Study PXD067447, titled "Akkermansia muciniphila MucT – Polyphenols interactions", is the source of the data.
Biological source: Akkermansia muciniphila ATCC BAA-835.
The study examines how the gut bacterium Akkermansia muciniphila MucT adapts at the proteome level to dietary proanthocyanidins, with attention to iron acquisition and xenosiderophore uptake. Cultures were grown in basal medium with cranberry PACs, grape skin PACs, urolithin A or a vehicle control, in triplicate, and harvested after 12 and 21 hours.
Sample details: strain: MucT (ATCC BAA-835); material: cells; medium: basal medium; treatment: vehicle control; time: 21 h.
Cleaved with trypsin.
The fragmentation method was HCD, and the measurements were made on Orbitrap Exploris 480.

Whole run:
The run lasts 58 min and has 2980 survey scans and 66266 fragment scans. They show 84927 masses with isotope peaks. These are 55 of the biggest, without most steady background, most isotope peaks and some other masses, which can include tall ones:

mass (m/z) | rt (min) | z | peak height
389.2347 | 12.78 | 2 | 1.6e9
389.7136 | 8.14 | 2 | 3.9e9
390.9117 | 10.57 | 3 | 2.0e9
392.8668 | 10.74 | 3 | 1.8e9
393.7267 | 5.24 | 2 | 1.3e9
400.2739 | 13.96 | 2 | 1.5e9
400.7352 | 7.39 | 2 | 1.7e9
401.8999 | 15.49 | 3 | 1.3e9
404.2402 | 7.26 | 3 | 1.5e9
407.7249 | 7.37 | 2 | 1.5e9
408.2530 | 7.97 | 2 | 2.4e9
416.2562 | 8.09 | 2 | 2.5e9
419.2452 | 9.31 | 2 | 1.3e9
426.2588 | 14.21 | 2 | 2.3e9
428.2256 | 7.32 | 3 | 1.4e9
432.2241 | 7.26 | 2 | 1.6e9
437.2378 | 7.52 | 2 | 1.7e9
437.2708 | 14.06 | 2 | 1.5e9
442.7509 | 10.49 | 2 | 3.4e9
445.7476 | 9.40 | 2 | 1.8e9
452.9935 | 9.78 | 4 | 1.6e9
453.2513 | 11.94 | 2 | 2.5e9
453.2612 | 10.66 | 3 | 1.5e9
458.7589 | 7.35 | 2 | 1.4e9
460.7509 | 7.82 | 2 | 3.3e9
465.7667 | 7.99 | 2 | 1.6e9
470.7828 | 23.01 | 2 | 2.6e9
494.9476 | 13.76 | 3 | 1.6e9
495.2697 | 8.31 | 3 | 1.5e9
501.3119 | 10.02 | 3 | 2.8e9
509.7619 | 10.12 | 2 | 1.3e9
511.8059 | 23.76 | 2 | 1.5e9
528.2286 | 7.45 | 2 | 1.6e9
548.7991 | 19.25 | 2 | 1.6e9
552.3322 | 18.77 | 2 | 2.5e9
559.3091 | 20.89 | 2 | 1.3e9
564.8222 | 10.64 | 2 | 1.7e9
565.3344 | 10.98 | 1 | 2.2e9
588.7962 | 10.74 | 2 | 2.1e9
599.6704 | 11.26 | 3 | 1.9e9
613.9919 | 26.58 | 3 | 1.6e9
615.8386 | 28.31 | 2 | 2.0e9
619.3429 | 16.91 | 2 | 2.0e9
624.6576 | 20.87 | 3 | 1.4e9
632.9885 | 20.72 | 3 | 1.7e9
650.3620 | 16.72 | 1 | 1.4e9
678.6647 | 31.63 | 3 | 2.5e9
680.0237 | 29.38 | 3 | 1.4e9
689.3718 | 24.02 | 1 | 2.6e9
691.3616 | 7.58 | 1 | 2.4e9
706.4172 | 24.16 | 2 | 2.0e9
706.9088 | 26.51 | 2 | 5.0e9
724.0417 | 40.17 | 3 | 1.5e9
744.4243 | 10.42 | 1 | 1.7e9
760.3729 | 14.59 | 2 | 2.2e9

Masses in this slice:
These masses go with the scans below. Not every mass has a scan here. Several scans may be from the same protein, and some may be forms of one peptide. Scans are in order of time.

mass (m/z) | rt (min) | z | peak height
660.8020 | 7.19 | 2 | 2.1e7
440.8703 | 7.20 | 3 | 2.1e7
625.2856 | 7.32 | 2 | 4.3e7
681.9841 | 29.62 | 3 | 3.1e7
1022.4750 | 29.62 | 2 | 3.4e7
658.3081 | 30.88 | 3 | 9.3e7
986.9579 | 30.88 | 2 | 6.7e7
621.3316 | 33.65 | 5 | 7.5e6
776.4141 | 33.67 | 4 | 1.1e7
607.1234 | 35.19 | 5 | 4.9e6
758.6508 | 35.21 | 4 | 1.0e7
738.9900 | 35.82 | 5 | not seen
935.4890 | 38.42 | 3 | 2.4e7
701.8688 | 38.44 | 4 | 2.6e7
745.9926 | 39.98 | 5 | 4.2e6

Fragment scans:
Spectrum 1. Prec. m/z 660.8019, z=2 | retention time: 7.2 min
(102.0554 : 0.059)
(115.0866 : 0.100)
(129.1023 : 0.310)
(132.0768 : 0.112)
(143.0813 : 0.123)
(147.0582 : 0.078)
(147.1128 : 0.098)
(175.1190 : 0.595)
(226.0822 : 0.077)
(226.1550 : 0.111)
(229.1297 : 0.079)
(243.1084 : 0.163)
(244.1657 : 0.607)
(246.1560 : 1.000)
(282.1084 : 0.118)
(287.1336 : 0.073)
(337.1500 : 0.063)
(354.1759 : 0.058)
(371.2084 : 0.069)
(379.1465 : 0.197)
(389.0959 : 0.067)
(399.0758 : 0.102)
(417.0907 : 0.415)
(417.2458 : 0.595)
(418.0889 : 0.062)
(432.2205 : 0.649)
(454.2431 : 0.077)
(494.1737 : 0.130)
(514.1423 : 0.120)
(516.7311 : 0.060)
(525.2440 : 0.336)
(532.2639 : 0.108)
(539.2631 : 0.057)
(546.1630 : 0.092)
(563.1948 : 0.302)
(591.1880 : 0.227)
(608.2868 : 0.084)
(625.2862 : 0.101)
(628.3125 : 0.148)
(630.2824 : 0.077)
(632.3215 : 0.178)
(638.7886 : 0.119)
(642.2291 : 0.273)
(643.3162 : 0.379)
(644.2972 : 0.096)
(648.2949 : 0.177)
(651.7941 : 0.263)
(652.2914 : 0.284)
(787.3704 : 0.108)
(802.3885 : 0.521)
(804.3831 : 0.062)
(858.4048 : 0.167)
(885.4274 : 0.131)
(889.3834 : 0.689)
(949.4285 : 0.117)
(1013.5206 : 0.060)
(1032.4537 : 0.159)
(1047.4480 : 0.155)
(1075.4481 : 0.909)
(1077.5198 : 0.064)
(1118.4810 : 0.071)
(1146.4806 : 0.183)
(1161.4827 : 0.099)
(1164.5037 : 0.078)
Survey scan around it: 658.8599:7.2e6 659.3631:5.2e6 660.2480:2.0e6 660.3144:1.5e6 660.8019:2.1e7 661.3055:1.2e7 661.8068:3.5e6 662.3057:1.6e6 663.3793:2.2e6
Best hit: AAEC[+71.0371]ARTDGEAR, 75%
Protein: Enolase C-terminal domain-containing protein (Amuc_1816, B2UN23), if the peptide is right
Fragment assignments:
  175.1190 y1
  246.1560 y2
  432.2205 y4
  648.2949 y6
  525.2440 y9^2
  625.2862 y11^2
  143.0813 b2
  889.3834 b8
  1075.4481 b10
  1146.4806 b11
  229.1297 y2-NH3
  630.2824 y6-H2O
  787.3704 y7-NH3
  858.4048 y8-NH3
  1032.4537 y9-NH3
  516.7311 y9-NH3^2
  115.0866 a2
  1047.4480 a10
  651.7941 precursor-H2O^2
  652.2914 precursor-NH3^2
  102.0554 imm E

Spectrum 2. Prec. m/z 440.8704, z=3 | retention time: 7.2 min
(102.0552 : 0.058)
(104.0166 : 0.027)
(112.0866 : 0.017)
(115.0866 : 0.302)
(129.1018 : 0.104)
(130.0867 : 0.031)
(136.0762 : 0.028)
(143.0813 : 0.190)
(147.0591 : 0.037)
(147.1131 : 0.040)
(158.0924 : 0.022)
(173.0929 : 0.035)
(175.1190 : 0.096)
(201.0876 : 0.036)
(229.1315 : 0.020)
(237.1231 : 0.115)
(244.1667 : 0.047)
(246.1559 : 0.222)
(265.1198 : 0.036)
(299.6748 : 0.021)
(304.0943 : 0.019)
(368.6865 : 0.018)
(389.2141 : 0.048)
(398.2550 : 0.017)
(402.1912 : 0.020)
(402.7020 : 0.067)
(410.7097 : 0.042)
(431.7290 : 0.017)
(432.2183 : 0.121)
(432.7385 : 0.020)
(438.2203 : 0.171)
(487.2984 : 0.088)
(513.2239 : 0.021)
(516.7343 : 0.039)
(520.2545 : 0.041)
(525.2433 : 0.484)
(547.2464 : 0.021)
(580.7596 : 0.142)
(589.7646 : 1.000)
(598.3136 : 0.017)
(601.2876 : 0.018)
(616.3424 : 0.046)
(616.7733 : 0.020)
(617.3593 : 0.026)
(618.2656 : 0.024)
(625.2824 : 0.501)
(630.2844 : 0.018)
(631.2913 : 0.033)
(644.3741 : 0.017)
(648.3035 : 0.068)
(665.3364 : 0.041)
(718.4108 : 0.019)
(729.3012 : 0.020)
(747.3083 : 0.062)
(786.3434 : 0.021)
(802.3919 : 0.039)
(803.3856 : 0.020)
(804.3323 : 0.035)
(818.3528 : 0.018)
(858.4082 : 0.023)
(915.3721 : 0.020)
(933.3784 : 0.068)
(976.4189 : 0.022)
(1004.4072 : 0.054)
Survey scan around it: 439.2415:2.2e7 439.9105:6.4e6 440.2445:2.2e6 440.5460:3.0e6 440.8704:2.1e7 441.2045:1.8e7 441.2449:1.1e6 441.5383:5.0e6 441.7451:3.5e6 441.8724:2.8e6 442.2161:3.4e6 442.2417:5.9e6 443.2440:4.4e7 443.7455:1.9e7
Best hit: AAEC[+71.0371]ARTDGEAR, 90%
Protein: Enolase C-terminal domain-containing protein (Amuc_1816, B2UN23)
Fragment assignments:
  175.1190 y1
  246.1559 y2
  432.2183 y4
  547.2464 y5
  402.7020 y7^2
  438.2203 y8^2
  525.2433 y9^2
  589.7646 y10^2
  625.2824 y11^2
  143.0813 b2
  158.0924 y1-NH3
  229.1315 y2-NH3
  265.1198 y5-H2O^2
  630.2844 y6-H2O
  858.4082 y8-NH3
  516.7343 y9-NH3^2
  580.7596 y10-H2O^2
  616.7733 y11-NH3^2
  115.0866 a2
  173.0929 internal-AE-CO
  201.0876 internal-AE
  304.0943 internal-EC[+71.0371]
  402.1912 internal-C[+71.0371]AR
  102.0552 imm E
  112.0866 imm R-NH3

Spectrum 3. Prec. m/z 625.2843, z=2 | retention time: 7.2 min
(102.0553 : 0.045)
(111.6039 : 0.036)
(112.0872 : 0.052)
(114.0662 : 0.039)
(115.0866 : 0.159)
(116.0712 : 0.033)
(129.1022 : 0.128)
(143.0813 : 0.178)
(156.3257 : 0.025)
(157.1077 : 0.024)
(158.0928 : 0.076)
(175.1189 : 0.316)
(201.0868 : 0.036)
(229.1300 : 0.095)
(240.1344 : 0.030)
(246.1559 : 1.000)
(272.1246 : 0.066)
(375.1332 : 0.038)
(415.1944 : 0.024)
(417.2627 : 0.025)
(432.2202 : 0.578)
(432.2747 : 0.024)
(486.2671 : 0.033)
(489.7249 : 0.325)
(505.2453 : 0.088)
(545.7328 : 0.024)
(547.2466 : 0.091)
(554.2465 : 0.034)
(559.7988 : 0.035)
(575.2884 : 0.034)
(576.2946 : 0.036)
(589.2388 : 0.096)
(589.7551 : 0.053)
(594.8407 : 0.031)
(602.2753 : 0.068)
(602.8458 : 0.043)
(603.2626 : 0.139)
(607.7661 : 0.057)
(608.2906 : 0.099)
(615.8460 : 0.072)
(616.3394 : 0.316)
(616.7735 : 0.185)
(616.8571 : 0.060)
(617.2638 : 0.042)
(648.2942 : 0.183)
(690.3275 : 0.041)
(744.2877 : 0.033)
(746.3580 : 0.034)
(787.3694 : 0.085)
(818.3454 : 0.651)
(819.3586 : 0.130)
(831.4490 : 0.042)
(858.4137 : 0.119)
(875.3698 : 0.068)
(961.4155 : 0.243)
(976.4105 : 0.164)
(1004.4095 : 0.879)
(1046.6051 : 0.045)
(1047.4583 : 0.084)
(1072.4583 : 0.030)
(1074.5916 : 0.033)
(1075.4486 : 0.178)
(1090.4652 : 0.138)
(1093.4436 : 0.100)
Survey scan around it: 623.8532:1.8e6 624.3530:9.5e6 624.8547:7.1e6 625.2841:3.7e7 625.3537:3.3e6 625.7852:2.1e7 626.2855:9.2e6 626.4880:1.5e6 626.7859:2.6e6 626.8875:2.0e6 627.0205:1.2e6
Against scan 2, this peptide measures about 71.04 Da lighter. Shared peaks include that scan's b2, y1, y2, y4 and y5. Shifted by that mass, divided by the ion's charge: that scan's y9^2 to 489.7249, y10^2 to 554.2465.
Best hit: AAECARTDGEAR, 99%
Protein: Enolase C-terminal domain-containing protein (Amuc_1816, B2UN23)
Fragment assignments:
  175.1189 y1
  246.1559 y2
  432.2202 y4
  547.2466 y5
  648.2942 y6
  489.7249 y9^2
  554.2465 y10^2
  143.0813 b2
  272.1246 b3
  375.1332 b4
  602.2753 b6
  818.3454 b8
  875.3698 b9
  1004.4095 b10
  1075.4486 b11
  157.1077 y1-H2O
  158.0928 y1-NH3
  229.1300 y2-NH3
  415.1944 y4-NH3
  787.3694 y7-NH3
  858.4137 y8-NH3
  961.4155 y9-NH3
  1090.4652 y10-NH3
  545.7328 y10-NH3^2
  115.0866 a2
  976.4105 a10
  1047.4583 a11
  616.7735 precursor-NH3^2
  201.0868 internal-AE
  102.0553 imm E
  112.0872 imm R-NH3

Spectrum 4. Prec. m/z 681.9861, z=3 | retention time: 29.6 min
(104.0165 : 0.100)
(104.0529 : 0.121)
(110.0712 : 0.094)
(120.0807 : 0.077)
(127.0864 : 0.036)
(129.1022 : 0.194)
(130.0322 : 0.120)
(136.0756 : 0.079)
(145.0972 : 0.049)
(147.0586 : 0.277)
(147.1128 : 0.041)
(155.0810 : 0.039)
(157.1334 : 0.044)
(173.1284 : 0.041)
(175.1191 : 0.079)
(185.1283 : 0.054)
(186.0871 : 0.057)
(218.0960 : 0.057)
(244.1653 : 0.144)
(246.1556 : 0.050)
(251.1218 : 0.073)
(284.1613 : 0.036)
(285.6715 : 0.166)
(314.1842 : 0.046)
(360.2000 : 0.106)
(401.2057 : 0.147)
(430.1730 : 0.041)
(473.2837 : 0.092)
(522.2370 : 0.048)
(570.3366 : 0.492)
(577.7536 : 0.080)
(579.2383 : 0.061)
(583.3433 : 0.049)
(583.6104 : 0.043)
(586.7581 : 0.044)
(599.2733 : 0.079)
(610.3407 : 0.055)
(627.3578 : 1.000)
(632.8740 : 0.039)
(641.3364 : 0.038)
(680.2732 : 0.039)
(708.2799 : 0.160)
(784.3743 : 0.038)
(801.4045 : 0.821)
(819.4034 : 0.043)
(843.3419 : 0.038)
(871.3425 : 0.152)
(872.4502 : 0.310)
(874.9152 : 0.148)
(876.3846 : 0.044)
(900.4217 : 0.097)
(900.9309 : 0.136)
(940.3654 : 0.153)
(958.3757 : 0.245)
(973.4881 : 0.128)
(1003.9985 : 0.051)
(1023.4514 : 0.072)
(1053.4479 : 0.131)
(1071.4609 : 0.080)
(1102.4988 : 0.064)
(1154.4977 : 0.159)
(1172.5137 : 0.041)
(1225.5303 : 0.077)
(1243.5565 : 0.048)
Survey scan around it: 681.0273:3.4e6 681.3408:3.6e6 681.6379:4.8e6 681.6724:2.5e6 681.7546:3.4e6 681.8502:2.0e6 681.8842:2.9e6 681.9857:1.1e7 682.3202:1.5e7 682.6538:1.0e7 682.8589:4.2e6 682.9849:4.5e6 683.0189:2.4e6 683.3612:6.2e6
Best hit: MFYHEYSLTAC[+71.0371]GPLNAR, 90%
Protein: Enolase C-terminal domain-containing protein (Amuc_1816, B2UN23)
Fragment assignments:
  175.1191 y1
  246.1556 y2
  360.2000 y3
  473.2837 y4
  570.3366 y5
  285.6715 y5^2
  627.3578 y6
  314.1842 y6^2
  801.4045 y7
  401.2057 y7^2
  973.4881 y9
  579.2383 b4
  708.2799 b5
  871.3425 b6
  958.3757 b7
  1071.4609 b8
  1172.5137 b9
  586.7581 b9^2
  1243.5565 b10
  784.3743 y7-NH3
  874.9152 y15-NH3^2
  940.3654 b7-H2O
  1053.4479 b8-H2O
  1154.4977 b9-H2O
  577.7536 b9-H2O^2
  1225.5303 b10-H2O
  251.1218 a2
  127.0864 internal-GP-CO
  155.0810 internal-GP
  186.0871 internal-NA
  430.1730 internal-YHE
  104.0529 imm M
  110.0712 imm H
  120.0807 imm F
  136.0756 imm Y

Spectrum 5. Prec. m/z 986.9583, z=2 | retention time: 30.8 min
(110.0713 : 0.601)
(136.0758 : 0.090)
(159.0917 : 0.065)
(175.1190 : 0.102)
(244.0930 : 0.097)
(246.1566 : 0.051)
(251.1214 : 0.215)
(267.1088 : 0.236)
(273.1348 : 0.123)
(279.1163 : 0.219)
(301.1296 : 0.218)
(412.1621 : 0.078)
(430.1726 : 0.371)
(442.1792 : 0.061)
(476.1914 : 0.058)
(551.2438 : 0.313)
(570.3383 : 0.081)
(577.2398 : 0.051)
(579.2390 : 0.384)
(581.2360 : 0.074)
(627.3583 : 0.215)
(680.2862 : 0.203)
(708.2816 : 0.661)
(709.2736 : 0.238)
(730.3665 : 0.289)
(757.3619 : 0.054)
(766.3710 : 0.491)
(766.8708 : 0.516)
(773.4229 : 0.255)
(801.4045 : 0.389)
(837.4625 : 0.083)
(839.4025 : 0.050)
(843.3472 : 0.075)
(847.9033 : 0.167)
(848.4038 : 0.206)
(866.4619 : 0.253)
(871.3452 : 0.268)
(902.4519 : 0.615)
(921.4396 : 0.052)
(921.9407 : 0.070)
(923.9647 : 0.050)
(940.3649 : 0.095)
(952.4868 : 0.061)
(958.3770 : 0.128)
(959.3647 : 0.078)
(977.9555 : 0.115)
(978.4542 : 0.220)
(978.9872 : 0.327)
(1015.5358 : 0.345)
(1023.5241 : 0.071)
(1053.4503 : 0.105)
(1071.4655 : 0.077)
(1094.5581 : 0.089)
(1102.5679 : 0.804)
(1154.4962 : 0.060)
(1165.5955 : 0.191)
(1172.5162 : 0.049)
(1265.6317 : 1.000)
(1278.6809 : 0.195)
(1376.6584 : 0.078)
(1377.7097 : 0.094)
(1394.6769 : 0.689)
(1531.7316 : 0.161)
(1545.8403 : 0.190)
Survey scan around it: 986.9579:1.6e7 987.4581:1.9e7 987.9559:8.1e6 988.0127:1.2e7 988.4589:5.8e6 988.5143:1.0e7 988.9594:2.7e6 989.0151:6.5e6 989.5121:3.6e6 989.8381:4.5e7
Relative to scan 4, this peptide measures about 71.03 Da lighter. The peaks in common include that scan's b6, b7, b8, b9, y1, y2, y5 and y6. Moved by the same mass: that scan's y7 to 730.3665, y9 to 902.4519.
Best hit: MFYHEYSLTACGPLNAR, 99%
Protein: Enolase C-terminal domain-containing protein (Amuc_1816, B2UN23)
Fragment assignments:
  175.1190 y1
  246.1566 y2
  570.3383 y5
  627.3583 y6
  730.3665 y7
  801.4045 y8
  902.4519 y9
  1015.5358 y10
  1102.5679 y11
  1265.6317 y12
  1394.6769 y13
  1531.7316 y14
  766.3710 y14^2
  847.9033 y15^2
  921.4396 y16^2
  279.1163 b2
  442.1792 b3
  579.2390 b4
  708.2816 b5
  871.3452 b6
  958.3770 b7
  1071.4655 b8
  1172.5162 b9
  1376.6584 y13-H2O
  757.3619 y14-H2O^2
  940.3649 b7-H2O
  1053.4503 b8-H2O
  1154.4962 b9-H2O
  251.1214 a2
  551.2438 a4
  680.2862 a5
  843.3472 a6
  977.9555 precursor-H2O^2
  267.1088 internal-HE
  273.1348 internal-YH-CO
  301.1296 internal-YH
  412.1621 internal-YHE-H2O
  430.1726 internal-YHE
  577.2398 internal-FYHE
  110.0713 imm H
  136.0758 imm Y
  766.8708 y14^2 iso1
  848.4038 y15^2 iso1
  921.9407 y16^2 iso1
  978.4542 precursor-H2O^2 iso1

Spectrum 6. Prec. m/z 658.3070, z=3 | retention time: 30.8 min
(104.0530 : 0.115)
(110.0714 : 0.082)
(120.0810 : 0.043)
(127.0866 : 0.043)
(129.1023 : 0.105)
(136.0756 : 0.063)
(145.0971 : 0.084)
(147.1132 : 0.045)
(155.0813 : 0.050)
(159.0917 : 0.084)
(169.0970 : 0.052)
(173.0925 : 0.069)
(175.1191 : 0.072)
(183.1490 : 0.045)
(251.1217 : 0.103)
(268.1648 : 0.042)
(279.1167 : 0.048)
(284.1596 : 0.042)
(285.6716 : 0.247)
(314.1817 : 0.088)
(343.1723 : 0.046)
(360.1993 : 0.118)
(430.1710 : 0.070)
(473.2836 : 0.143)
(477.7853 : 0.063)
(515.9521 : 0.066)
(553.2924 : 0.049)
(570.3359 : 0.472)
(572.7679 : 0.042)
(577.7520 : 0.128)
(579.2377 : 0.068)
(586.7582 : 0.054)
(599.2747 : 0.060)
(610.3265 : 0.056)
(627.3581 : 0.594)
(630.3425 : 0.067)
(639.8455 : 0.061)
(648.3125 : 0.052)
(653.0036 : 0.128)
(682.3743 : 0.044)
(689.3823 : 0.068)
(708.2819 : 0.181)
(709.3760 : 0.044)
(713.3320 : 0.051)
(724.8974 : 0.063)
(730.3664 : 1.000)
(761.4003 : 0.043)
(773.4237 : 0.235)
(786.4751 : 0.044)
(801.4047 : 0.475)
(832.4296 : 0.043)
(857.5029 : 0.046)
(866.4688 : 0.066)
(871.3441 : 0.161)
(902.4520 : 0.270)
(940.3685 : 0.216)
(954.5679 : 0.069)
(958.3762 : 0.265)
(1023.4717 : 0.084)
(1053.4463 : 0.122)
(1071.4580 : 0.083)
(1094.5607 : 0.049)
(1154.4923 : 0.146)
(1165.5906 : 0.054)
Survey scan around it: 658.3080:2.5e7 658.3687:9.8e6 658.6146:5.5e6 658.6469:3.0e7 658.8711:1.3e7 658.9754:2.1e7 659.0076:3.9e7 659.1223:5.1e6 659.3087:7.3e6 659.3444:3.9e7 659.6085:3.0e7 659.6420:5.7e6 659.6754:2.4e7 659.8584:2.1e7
Same neutral mass as scan 5, at another charge and at about the same time. Shared peaks include that scan's b7, b8, y1, y5, y6, y7, y8 and y9.
Best hit: MFYHEYSLTACGPLNAR, 99%
Protein: Enolase C-terminal domain-containing protein (Amuc_1816, B2UN23)
Fragment assignments:
  175.1191 y1
  360.1993 y3
  473.2836 y4
  570.3359 y5
  285.6716 y5^2
  627.3581 y6
  314.1817 y6^2
  730.3664 y7
  801.4047 y8
  902.4520 y9
  279.1167 b2
  579.2377 b4
  708.2819 b5
  871.3441 b6
  958.3762 b7
  1071.4580 b8
  586.7582 b9^2
  343.1723 y3-NH3
  610.3265 y6-NH3
  940.3685 b7-H2O
  1053.4463 b8-H2O
  1154.4923 b9-H2O
  577.7520 b9-H2O^2
  251.1217 a2
  127.0866 internal-GP-CO
  145.0971 internal-TA-CO
  155.0813 internal-GP
  173.0925 internal-TA
  268.1648 internal-GPL
  430.1710 internal-YHE
  104.0530 imm M
  110.0714 imm H
  120.0810 imm F
  136.0756 imm Y
Probably co-isolated: DVRNYLAGKLTDKTTPAEALQVVK [z=4] - y1 147.1132, b5 648.3125, y7 786.4751, b7 832.4296, y9 954.5679

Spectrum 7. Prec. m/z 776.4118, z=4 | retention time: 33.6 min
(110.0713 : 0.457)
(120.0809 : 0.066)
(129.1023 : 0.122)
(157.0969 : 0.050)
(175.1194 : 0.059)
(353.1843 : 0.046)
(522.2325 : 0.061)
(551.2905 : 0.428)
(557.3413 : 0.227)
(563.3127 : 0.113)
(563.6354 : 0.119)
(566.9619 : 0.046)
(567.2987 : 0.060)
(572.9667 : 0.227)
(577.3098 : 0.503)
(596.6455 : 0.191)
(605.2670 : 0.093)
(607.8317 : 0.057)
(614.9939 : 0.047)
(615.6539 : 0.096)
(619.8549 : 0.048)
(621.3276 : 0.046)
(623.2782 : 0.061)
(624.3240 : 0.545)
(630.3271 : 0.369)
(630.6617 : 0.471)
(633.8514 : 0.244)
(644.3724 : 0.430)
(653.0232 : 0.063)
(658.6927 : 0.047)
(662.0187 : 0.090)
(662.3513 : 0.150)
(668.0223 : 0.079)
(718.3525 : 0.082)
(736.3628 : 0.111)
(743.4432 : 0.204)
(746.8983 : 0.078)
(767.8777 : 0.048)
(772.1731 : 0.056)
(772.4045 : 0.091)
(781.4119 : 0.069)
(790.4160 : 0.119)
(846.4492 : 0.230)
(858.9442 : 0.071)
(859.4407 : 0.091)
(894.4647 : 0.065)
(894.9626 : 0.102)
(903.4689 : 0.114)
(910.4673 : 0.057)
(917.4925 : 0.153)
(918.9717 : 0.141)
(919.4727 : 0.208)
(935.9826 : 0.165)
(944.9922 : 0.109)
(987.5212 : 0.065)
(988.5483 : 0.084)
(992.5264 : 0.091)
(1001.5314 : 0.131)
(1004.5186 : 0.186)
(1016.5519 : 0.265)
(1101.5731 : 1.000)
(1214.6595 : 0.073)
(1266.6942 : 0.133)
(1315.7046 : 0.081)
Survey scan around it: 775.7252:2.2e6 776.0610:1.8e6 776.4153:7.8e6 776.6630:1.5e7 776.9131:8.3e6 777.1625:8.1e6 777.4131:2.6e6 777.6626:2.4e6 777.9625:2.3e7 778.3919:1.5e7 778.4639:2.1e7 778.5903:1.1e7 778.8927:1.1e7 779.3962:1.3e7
Best hit: ARGVSLFDGLHIPESHATLPSC[+71.0371]VSPATIR, 90%
Protein: Enolase C-terminal domain-containing protein (Amuc_1816, B2UN23)
Fragment assignments:
  175.1194 y1
  557.3413 y5
  644.3724 y6
  743.4432 y7
  917.4925 y8
  1004.5186 y9
  1101.5731 y10
  551.2905 y10^2
  1214.6595 y11
  607.8317 y11^2
  1315.7046 y12
  918.9717 y17^2
  846.4492 b8
  903.4689 b9
  1016.5519 b10
  577.3098 b11^2
  1266.6942 b12
  633.8514 b12^2
  746.8983 b14^2
  790.4160 b15^2
  858.9442 b16^2
  572.9667 b16^3
  894.4647 b17^2
  596.6455 b17^3
  944.9922 b18^2
  630.3271 b18^3
  1001.5314 b19^2
  668.0223 b19^3
  781.4119 b15-H2O^2
  935.9826 b18-H2O^2
  992.5264 b19-H2O^2
  129.1023 internal-GV-CO
  157.0969 internal-GV
  522.2325 internal-PESHA
  623.2782 internal-PESHAT
  110.0713 imm H
  120.0809 imm F
  630.6617 b18^3 iso1
  859.4407 b16^2 iso1
  894.9626 b17^2 iso1
  919.4727 y17^2 iso1

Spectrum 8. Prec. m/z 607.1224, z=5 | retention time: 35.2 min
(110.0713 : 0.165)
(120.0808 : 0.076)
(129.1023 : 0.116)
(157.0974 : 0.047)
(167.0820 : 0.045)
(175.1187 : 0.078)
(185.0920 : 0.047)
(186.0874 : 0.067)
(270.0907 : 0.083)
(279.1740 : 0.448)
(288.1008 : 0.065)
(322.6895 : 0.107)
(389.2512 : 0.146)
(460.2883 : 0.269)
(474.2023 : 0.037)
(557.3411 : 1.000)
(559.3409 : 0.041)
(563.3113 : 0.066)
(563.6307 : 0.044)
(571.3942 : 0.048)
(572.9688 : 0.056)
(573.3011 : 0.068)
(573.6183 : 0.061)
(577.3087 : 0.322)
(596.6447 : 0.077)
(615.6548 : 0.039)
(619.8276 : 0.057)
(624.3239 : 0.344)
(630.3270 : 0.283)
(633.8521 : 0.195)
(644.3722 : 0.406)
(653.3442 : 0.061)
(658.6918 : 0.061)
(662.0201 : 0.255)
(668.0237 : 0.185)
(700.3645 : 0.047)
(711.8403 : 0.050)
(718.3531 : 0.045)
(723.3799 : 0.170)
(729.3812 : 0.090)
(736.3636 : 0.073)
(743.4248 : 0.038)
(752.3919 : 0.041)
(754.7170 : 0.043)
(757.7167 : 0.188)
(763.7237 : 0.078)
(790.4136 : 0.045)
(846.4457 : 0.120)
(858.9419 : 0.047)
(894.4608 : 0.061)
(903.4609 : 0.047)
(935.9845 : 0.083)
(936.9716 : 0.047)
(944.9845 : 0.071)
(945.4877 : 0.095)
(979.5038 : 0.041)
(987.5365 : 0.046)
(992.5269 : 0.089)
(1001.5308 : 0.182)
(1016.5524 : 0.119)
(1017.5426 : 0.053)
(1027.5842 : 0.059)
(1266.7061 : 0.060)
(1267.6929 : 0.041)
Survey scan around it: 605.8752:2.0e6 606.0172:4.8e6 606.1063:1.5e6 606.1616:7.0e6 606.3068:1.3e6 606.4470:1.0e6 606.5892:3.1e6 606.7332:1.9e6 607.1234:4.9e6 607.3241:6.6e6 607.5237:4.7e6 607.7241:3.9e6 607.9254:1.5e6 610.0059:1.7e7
Relative to scan 7, the neutral mass is about 71.04 Da lighter. Shared peaks include scan 7's b17^3, b18^2, b18^3, b19^2, b19^3, y1, y5 and y6.
Best hit: ARGVSLFDGLHIPESHATLPSCVSPATIR, 99%
Protein: Enolase C-terminal domain-containing protein (Amuc_1816, B2UN23)
Fragment assignments:
  175.1187 y1
  389.2512 y3
  460.2883 y4
  557.3411 y5
  279.1740 y5^2
  644.3722 y6
  322.6895 y6^2
  846.4457 b8
  903.4609 b9
  1016.5524 b10
  577.3087 b11^2
  1266.7061 b12
  633.8521 b12^2
  790.4136 b15^2
  858.9419 b16^2
  572.9688 b16^3
  894.4608 b17^2
  596.6447 b17^3
  944.9845 b18^2
  630.3270 b18^3
  1001.5308 b19^2
  668.0237 b19^3
  700.3645 b20^3
  729.3812 b21^3
  763.7237 b22^3
  563.3113 y11-H2O^2
  935.9845 b18-H2O^2
  992.5269 b19-H2O^2
  129.1023 internal-GV-CO
  157.0974 internal-GV
  167.0820 internal-PS-H2O
  185.0920 internal-PS
  270.0907 internal-PSC-H2O
  288.1008 internal-PSC
  474.2023 internal-PSCVS
  110.0713 imm H
  120.0808 imm F
  573.3011 b16^3 iso1
  945.4877 b18^2 iso1

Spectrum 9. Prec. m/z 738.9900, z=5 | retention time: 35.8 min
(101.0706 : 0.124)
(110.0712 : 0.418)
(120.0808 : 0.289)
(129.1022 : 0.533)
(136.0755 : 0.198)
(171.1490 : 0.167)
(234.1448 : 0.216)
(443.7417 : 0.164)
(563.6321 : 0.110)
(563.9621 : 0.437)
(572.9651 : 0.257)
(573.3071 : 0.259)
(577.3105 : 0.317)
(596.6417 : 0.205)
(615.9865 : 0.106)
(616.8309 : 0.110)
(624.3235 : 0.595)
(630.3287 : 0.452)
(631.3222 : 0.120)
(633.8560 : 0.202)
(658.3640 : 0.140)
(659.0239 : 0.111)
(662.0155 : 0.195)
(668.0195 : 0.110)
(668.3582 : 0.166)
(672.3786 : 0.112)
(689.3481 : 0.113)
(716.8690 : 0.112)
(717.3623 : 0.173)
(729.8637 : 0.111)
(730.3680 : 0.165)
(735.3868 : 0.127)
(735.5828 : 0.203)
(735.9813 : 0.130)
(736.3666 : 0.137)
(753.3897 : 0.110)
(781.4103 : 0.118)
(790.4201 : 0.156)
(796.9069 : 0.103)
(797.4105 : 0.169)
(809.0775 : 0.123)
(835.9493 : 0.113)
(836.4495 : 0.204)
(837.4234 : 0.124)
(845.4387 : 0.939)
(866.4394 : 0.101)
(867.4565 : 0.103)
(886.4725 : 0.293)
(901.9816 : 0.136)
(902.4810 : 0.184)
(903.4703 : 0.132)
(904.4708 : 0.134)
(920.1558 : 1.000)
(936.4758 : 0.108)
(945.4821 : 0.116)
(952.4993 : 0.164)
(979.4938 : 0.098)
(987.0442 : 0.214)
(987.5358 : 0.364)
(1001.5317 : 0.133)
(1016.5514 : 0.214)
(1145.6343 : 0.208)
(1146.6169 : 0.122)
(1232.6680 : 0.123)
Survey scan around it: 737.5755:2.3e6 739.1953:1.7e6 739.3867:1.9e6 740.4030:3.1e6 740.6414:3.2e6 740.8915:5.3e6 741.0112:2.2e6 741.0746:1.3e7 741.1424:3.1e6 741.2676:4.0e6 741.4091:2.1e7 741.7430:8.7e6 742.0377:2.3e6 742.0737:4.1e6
Best hit: ARGVSLFDGLHIPESHATLPSC[+71.0371]VSPATIRIMESK, 40%
Protein: Enolase C-terminal domain-containing protein (Amuc_1816, B2UN23), if the peptide is right
Fragment assignments:
  234.1448 y2
  1145.6343 y10
  1232.6680 y11
  616.8309 y11^2
  753.3897 y13^2
  796.9069 y14^2
  845.4387 y15^2
  563.9621 y15^3
  901.9816 y16^2
  952.4993 y17^2
  659.0239 y18^3
  809.0775 y22^3
  903.4703 b9
  1016.5514 b10
  577.3105 b11^2
  633.8560 b12^2
  790.4201 b15^2
  572.9651 b16^3
  596.6417 b17^3
  630.3287 b18^3
  1001.5317 b19^2
  668.0195 b19^3
  129.1022 y1-H2O
  979.4938 y18-NH3^2
  781.4103 b15-H2O^2
  936.4758 b18-NH3^2
  735.3868 precursor-H2O^5
  735.5828 precursor-NH3^5
  110.0712 imm H
  120.0808 imm F
  668.3582 b19^3 iso1
  797.4105 y14^2 iso1
  902.4810 y16^2 iso1
  904.4708 b9 iso1

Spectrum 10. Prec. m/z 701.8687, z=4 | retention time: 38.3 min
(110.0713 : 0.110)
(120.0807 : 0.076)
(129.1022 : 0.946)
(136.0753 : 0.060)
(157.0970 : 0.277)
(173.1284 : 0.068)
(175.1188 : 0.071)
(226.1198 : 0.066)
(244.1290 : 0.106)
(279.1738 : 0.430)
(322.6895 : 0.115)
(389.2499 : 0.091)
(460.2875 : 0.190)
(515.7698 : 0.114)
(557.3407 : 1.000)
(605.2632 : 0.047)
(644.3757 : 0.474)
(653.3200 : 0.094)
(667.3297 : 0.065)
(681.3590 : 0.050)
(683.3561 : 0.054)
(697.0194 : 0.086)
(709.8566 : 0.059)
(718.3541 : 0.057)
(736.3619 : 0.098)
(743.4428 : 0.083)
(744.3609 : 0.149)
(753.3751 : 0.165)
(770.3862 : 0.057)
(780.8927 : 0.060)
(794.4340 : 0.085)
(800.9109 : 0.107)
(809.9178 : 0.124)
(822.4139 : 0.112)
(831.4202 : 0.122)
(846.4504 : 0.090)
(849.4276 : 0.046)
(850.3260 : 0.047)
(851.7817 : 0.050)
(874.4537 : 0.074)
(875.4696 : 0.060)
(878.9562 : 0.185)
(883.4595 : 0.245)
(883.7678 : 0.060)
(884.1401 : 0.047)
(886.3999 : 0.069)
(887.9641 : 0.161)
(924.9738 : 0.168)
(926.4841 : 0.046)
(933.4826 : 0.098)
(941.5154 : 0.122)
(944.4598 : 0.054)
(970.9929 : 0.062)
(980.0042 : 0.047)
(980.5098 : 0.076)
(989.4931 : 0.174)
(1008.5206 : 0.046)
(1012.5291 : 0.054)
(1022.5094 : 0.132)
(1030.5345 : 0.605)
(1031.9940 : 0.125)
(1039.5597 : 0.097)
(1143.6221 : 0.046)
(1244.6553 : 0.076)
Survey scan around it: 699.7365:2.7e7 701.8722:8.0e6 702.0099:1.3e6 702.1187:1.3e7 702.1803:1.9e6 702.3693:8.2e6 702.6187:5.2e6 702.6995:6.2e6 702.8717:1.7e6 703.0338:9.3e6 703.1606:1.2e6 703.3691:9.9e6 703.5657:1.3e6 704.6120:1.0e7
Compared with scan 8, this peptide measures about 227.13 Da lighter. Shared peaks include that scan's y1, y3, y4, y5, y5^2, y6 and y6^2. Shifted by that mass, divided by the ion's charge: scan 8's b12 to 1039.5597 (b10 here), b17^2 to 780.8927 (b15^2 here), b18^2 to 831.4202 (b16^2 here), b19^2 to 887.9641 (b17^2 here).
Best hit: GVSLFDGLHIPESHATLPSCVSPATIR, 99%
Protein: Enolase C-terminal domain-containing protein (Amuc_1816, B2UN23)
Fragment assignments:
  175.1188 y1
  389.2499 y3
  460.2875 y4
  557.3407 y5
  279.1738 y5^2
  644.3757 y6
  322.6895 y6^2
  743.4428 y7
  846.4504 y8
  933.4826 y9
  1030.5345 y10
  515.7698 y10^2
  1143.6221 y11
  1244.6553 y12
  883.4595 y17^2
  1008.5206 y19^2
  157.0970 b2
  244.1290 b3
  926.4841 b9
  1039.5597 b10
  780.8927 b15^2
  831.4202 b16^2
  887.9641 b17^2
  980.0042 b19^2
  1012.5291 y10-H2O
  874.4537 y17-H2O^2
  226.1198 b3-H2O
  736.3619 b14-H2O^2
  822.4139 b16-H2O^2
  878.9562 b17-H2O^2
  970.9929 b19-H2O^2
  1022.5094 b20-H2O^2
  129.1022 a2
  110.0713 imm H
  120.0807 imm F
  980.5098 b19^2 iso1

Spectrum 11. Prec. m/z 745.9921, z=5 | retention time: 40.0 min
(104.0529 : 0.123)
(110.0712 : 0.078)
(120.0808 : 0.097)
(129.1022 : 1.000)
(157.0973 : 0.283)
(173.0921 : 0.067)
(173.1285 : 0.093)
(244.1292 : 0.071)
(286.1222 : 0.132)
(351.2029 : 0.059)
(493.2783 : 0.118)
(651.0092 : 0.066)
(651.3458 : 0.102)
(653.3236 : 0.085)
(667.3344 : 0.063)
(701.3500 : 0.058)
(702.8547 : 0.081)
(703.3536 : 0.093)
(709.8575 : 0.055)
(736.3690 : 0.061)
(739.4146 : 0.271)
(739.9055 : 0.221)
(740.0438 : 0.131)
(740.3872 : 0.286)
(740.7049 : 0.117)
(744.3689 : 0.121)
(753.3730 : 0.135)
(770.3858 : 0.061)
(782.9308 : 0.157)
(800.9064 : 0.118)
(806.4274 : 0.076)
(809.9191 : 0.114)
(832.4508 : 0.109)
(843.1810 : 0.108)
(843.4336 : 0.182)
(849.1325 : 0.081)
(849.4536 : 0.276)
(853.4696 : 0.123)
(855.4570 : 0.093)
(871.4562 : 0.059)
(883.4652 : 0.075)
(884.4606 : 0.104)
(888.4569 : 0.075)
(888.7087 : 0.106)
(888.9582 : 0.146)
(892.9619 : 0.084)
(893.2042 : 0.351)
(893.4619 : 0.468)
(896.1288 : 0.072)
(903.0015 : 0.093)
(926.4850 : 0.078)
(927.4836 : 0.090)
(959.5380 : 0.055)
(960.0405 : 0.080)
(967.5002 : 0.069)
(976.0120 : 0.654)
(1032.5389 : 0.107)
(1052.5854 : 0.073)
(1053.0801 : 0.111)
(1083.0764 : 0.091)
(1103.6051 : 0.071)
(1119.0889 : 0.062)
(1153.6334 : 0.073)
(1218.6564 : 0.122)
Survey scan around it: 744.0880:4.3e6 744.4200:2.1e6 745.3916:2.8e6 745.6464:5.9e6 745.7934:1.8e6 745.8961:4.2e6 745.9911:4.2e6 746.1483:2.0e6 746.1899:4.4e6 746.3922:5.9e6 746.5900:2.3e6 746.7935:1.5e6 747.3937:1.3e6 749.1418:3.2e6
Best hit: GVSLFDGLHIPESHATLPSCVSPATIRIMESKGFK isolated at M+1, 90%
Protein: Enolase C-terminal domain-containing protein (Amuc_1816, B2UN23)
Fragment assignments:
  351.2029 y3
  739.4146 y13^2
  493.2783 y13^3
  782.9308 y14^2
  927.4836 y17^2
  976.0120 y18^2
  651.0092 y18^3
  1083.0764 y20^2
  896.1288 y25^3
  157.0973 b2
  244.1292 b3
  967.5002 y18-NH3^2
  736.3690 b14-H2O^2
  129.1022 a2
  173.0921 internal-AT
  104.0529 imm M
  110.0712 imm H
  120.0808 imm F
  651.3458 y18^3 iso1

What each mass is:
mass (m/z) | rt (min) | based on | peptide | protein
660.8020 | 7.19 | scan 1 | AAEC[+71.0371]ARTDGEAR (uncertain) | Enolase C-terminal domain-containing protein (B2UN23), if the peptide is right
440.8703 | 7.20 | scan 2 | AAEC[+71.0371]ARTDGEAR | Enolase C-terminal domain-containing protein (B2UN23)
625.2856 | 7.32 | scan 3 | AAECARTDGEAR | Enolase C-terminal domain-containing protein (B2UN23)
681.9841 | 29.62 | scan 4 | MFYHEYSLTAC[+71.0371]GPLNAR | Enolase C-terminal domain-containing protein (B2UN23)
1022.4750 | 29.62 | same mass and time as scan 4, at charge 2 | MFYHEYSLTAC[+71.0371]GPLNAR | Enolase C-terminal domain-containing protein (B2UN23)
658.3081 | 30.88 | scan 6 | MFYHEYSLTACGPLNAR | Enolase C-terminal domain-containing protein (B2UN23)
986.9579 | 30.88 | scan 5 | MFYHEYSLTACGPLNAR | Enolase C-terminal domain-containing protein (B2UN23)
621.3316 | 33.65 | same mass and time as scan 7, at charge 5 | ARGVSLFDGLHIPESHATLPSC[+71.0371]VSPATIR | Enolase C-terminal domain-containing protein (B2UN23)
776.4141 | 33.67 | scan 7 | ARGVSLFDGLHIPESHATLPSC[+71.0371]VSPATIR | Enolase C-terminal domain-containing protein (B2UN23)
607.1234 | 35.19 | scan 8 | ARGVSLFDGLHIPESHATLPSCVSPATIR | Enolase C-terminal domain-containing protein (B2UN23)
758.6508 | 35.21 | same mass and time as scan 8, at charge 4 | ARGVSLFDGLHIPESHATLPSCVSPATIR | Enolase C-terminal domain-containing protein (B2UN23)
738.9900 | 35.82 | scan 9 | ARGVSLFDGLHIPESHATLPSC[+71.0371]VSPATIRIMESK (only a guess) | Enolase C-terminal domain-containing protein (B2UN23), if the peptide is right
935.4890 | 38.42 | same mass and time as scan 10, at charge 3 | GVSLFDGLHIPESHATLPSCVSPATIR | Enolase C-terminal domain-containing protein (B2UN23)
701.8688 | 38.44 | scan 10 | GVSLFDGLHIPESHATLPSCVSPATIR | Enolase C-terminal domain-containing protein (B2UN23)
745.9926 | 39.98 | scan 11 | GVSLFDGLHIPESHATLPSCVSPATIRIMESKGFK isolated at M+1 | Enolase C-terminal domain-containing protein (B2UN23)

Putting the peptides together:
- Scans 2, 3, 4, 5, 6, 7, 8, 10 and 11: 5 peptides of Enolase C-terminal domain-containing protein (Amuc_1816, B2UN23). These scans cover residues 1-17 and 68-116 of its 316 residues. Scans 1 and 9 may belong here too.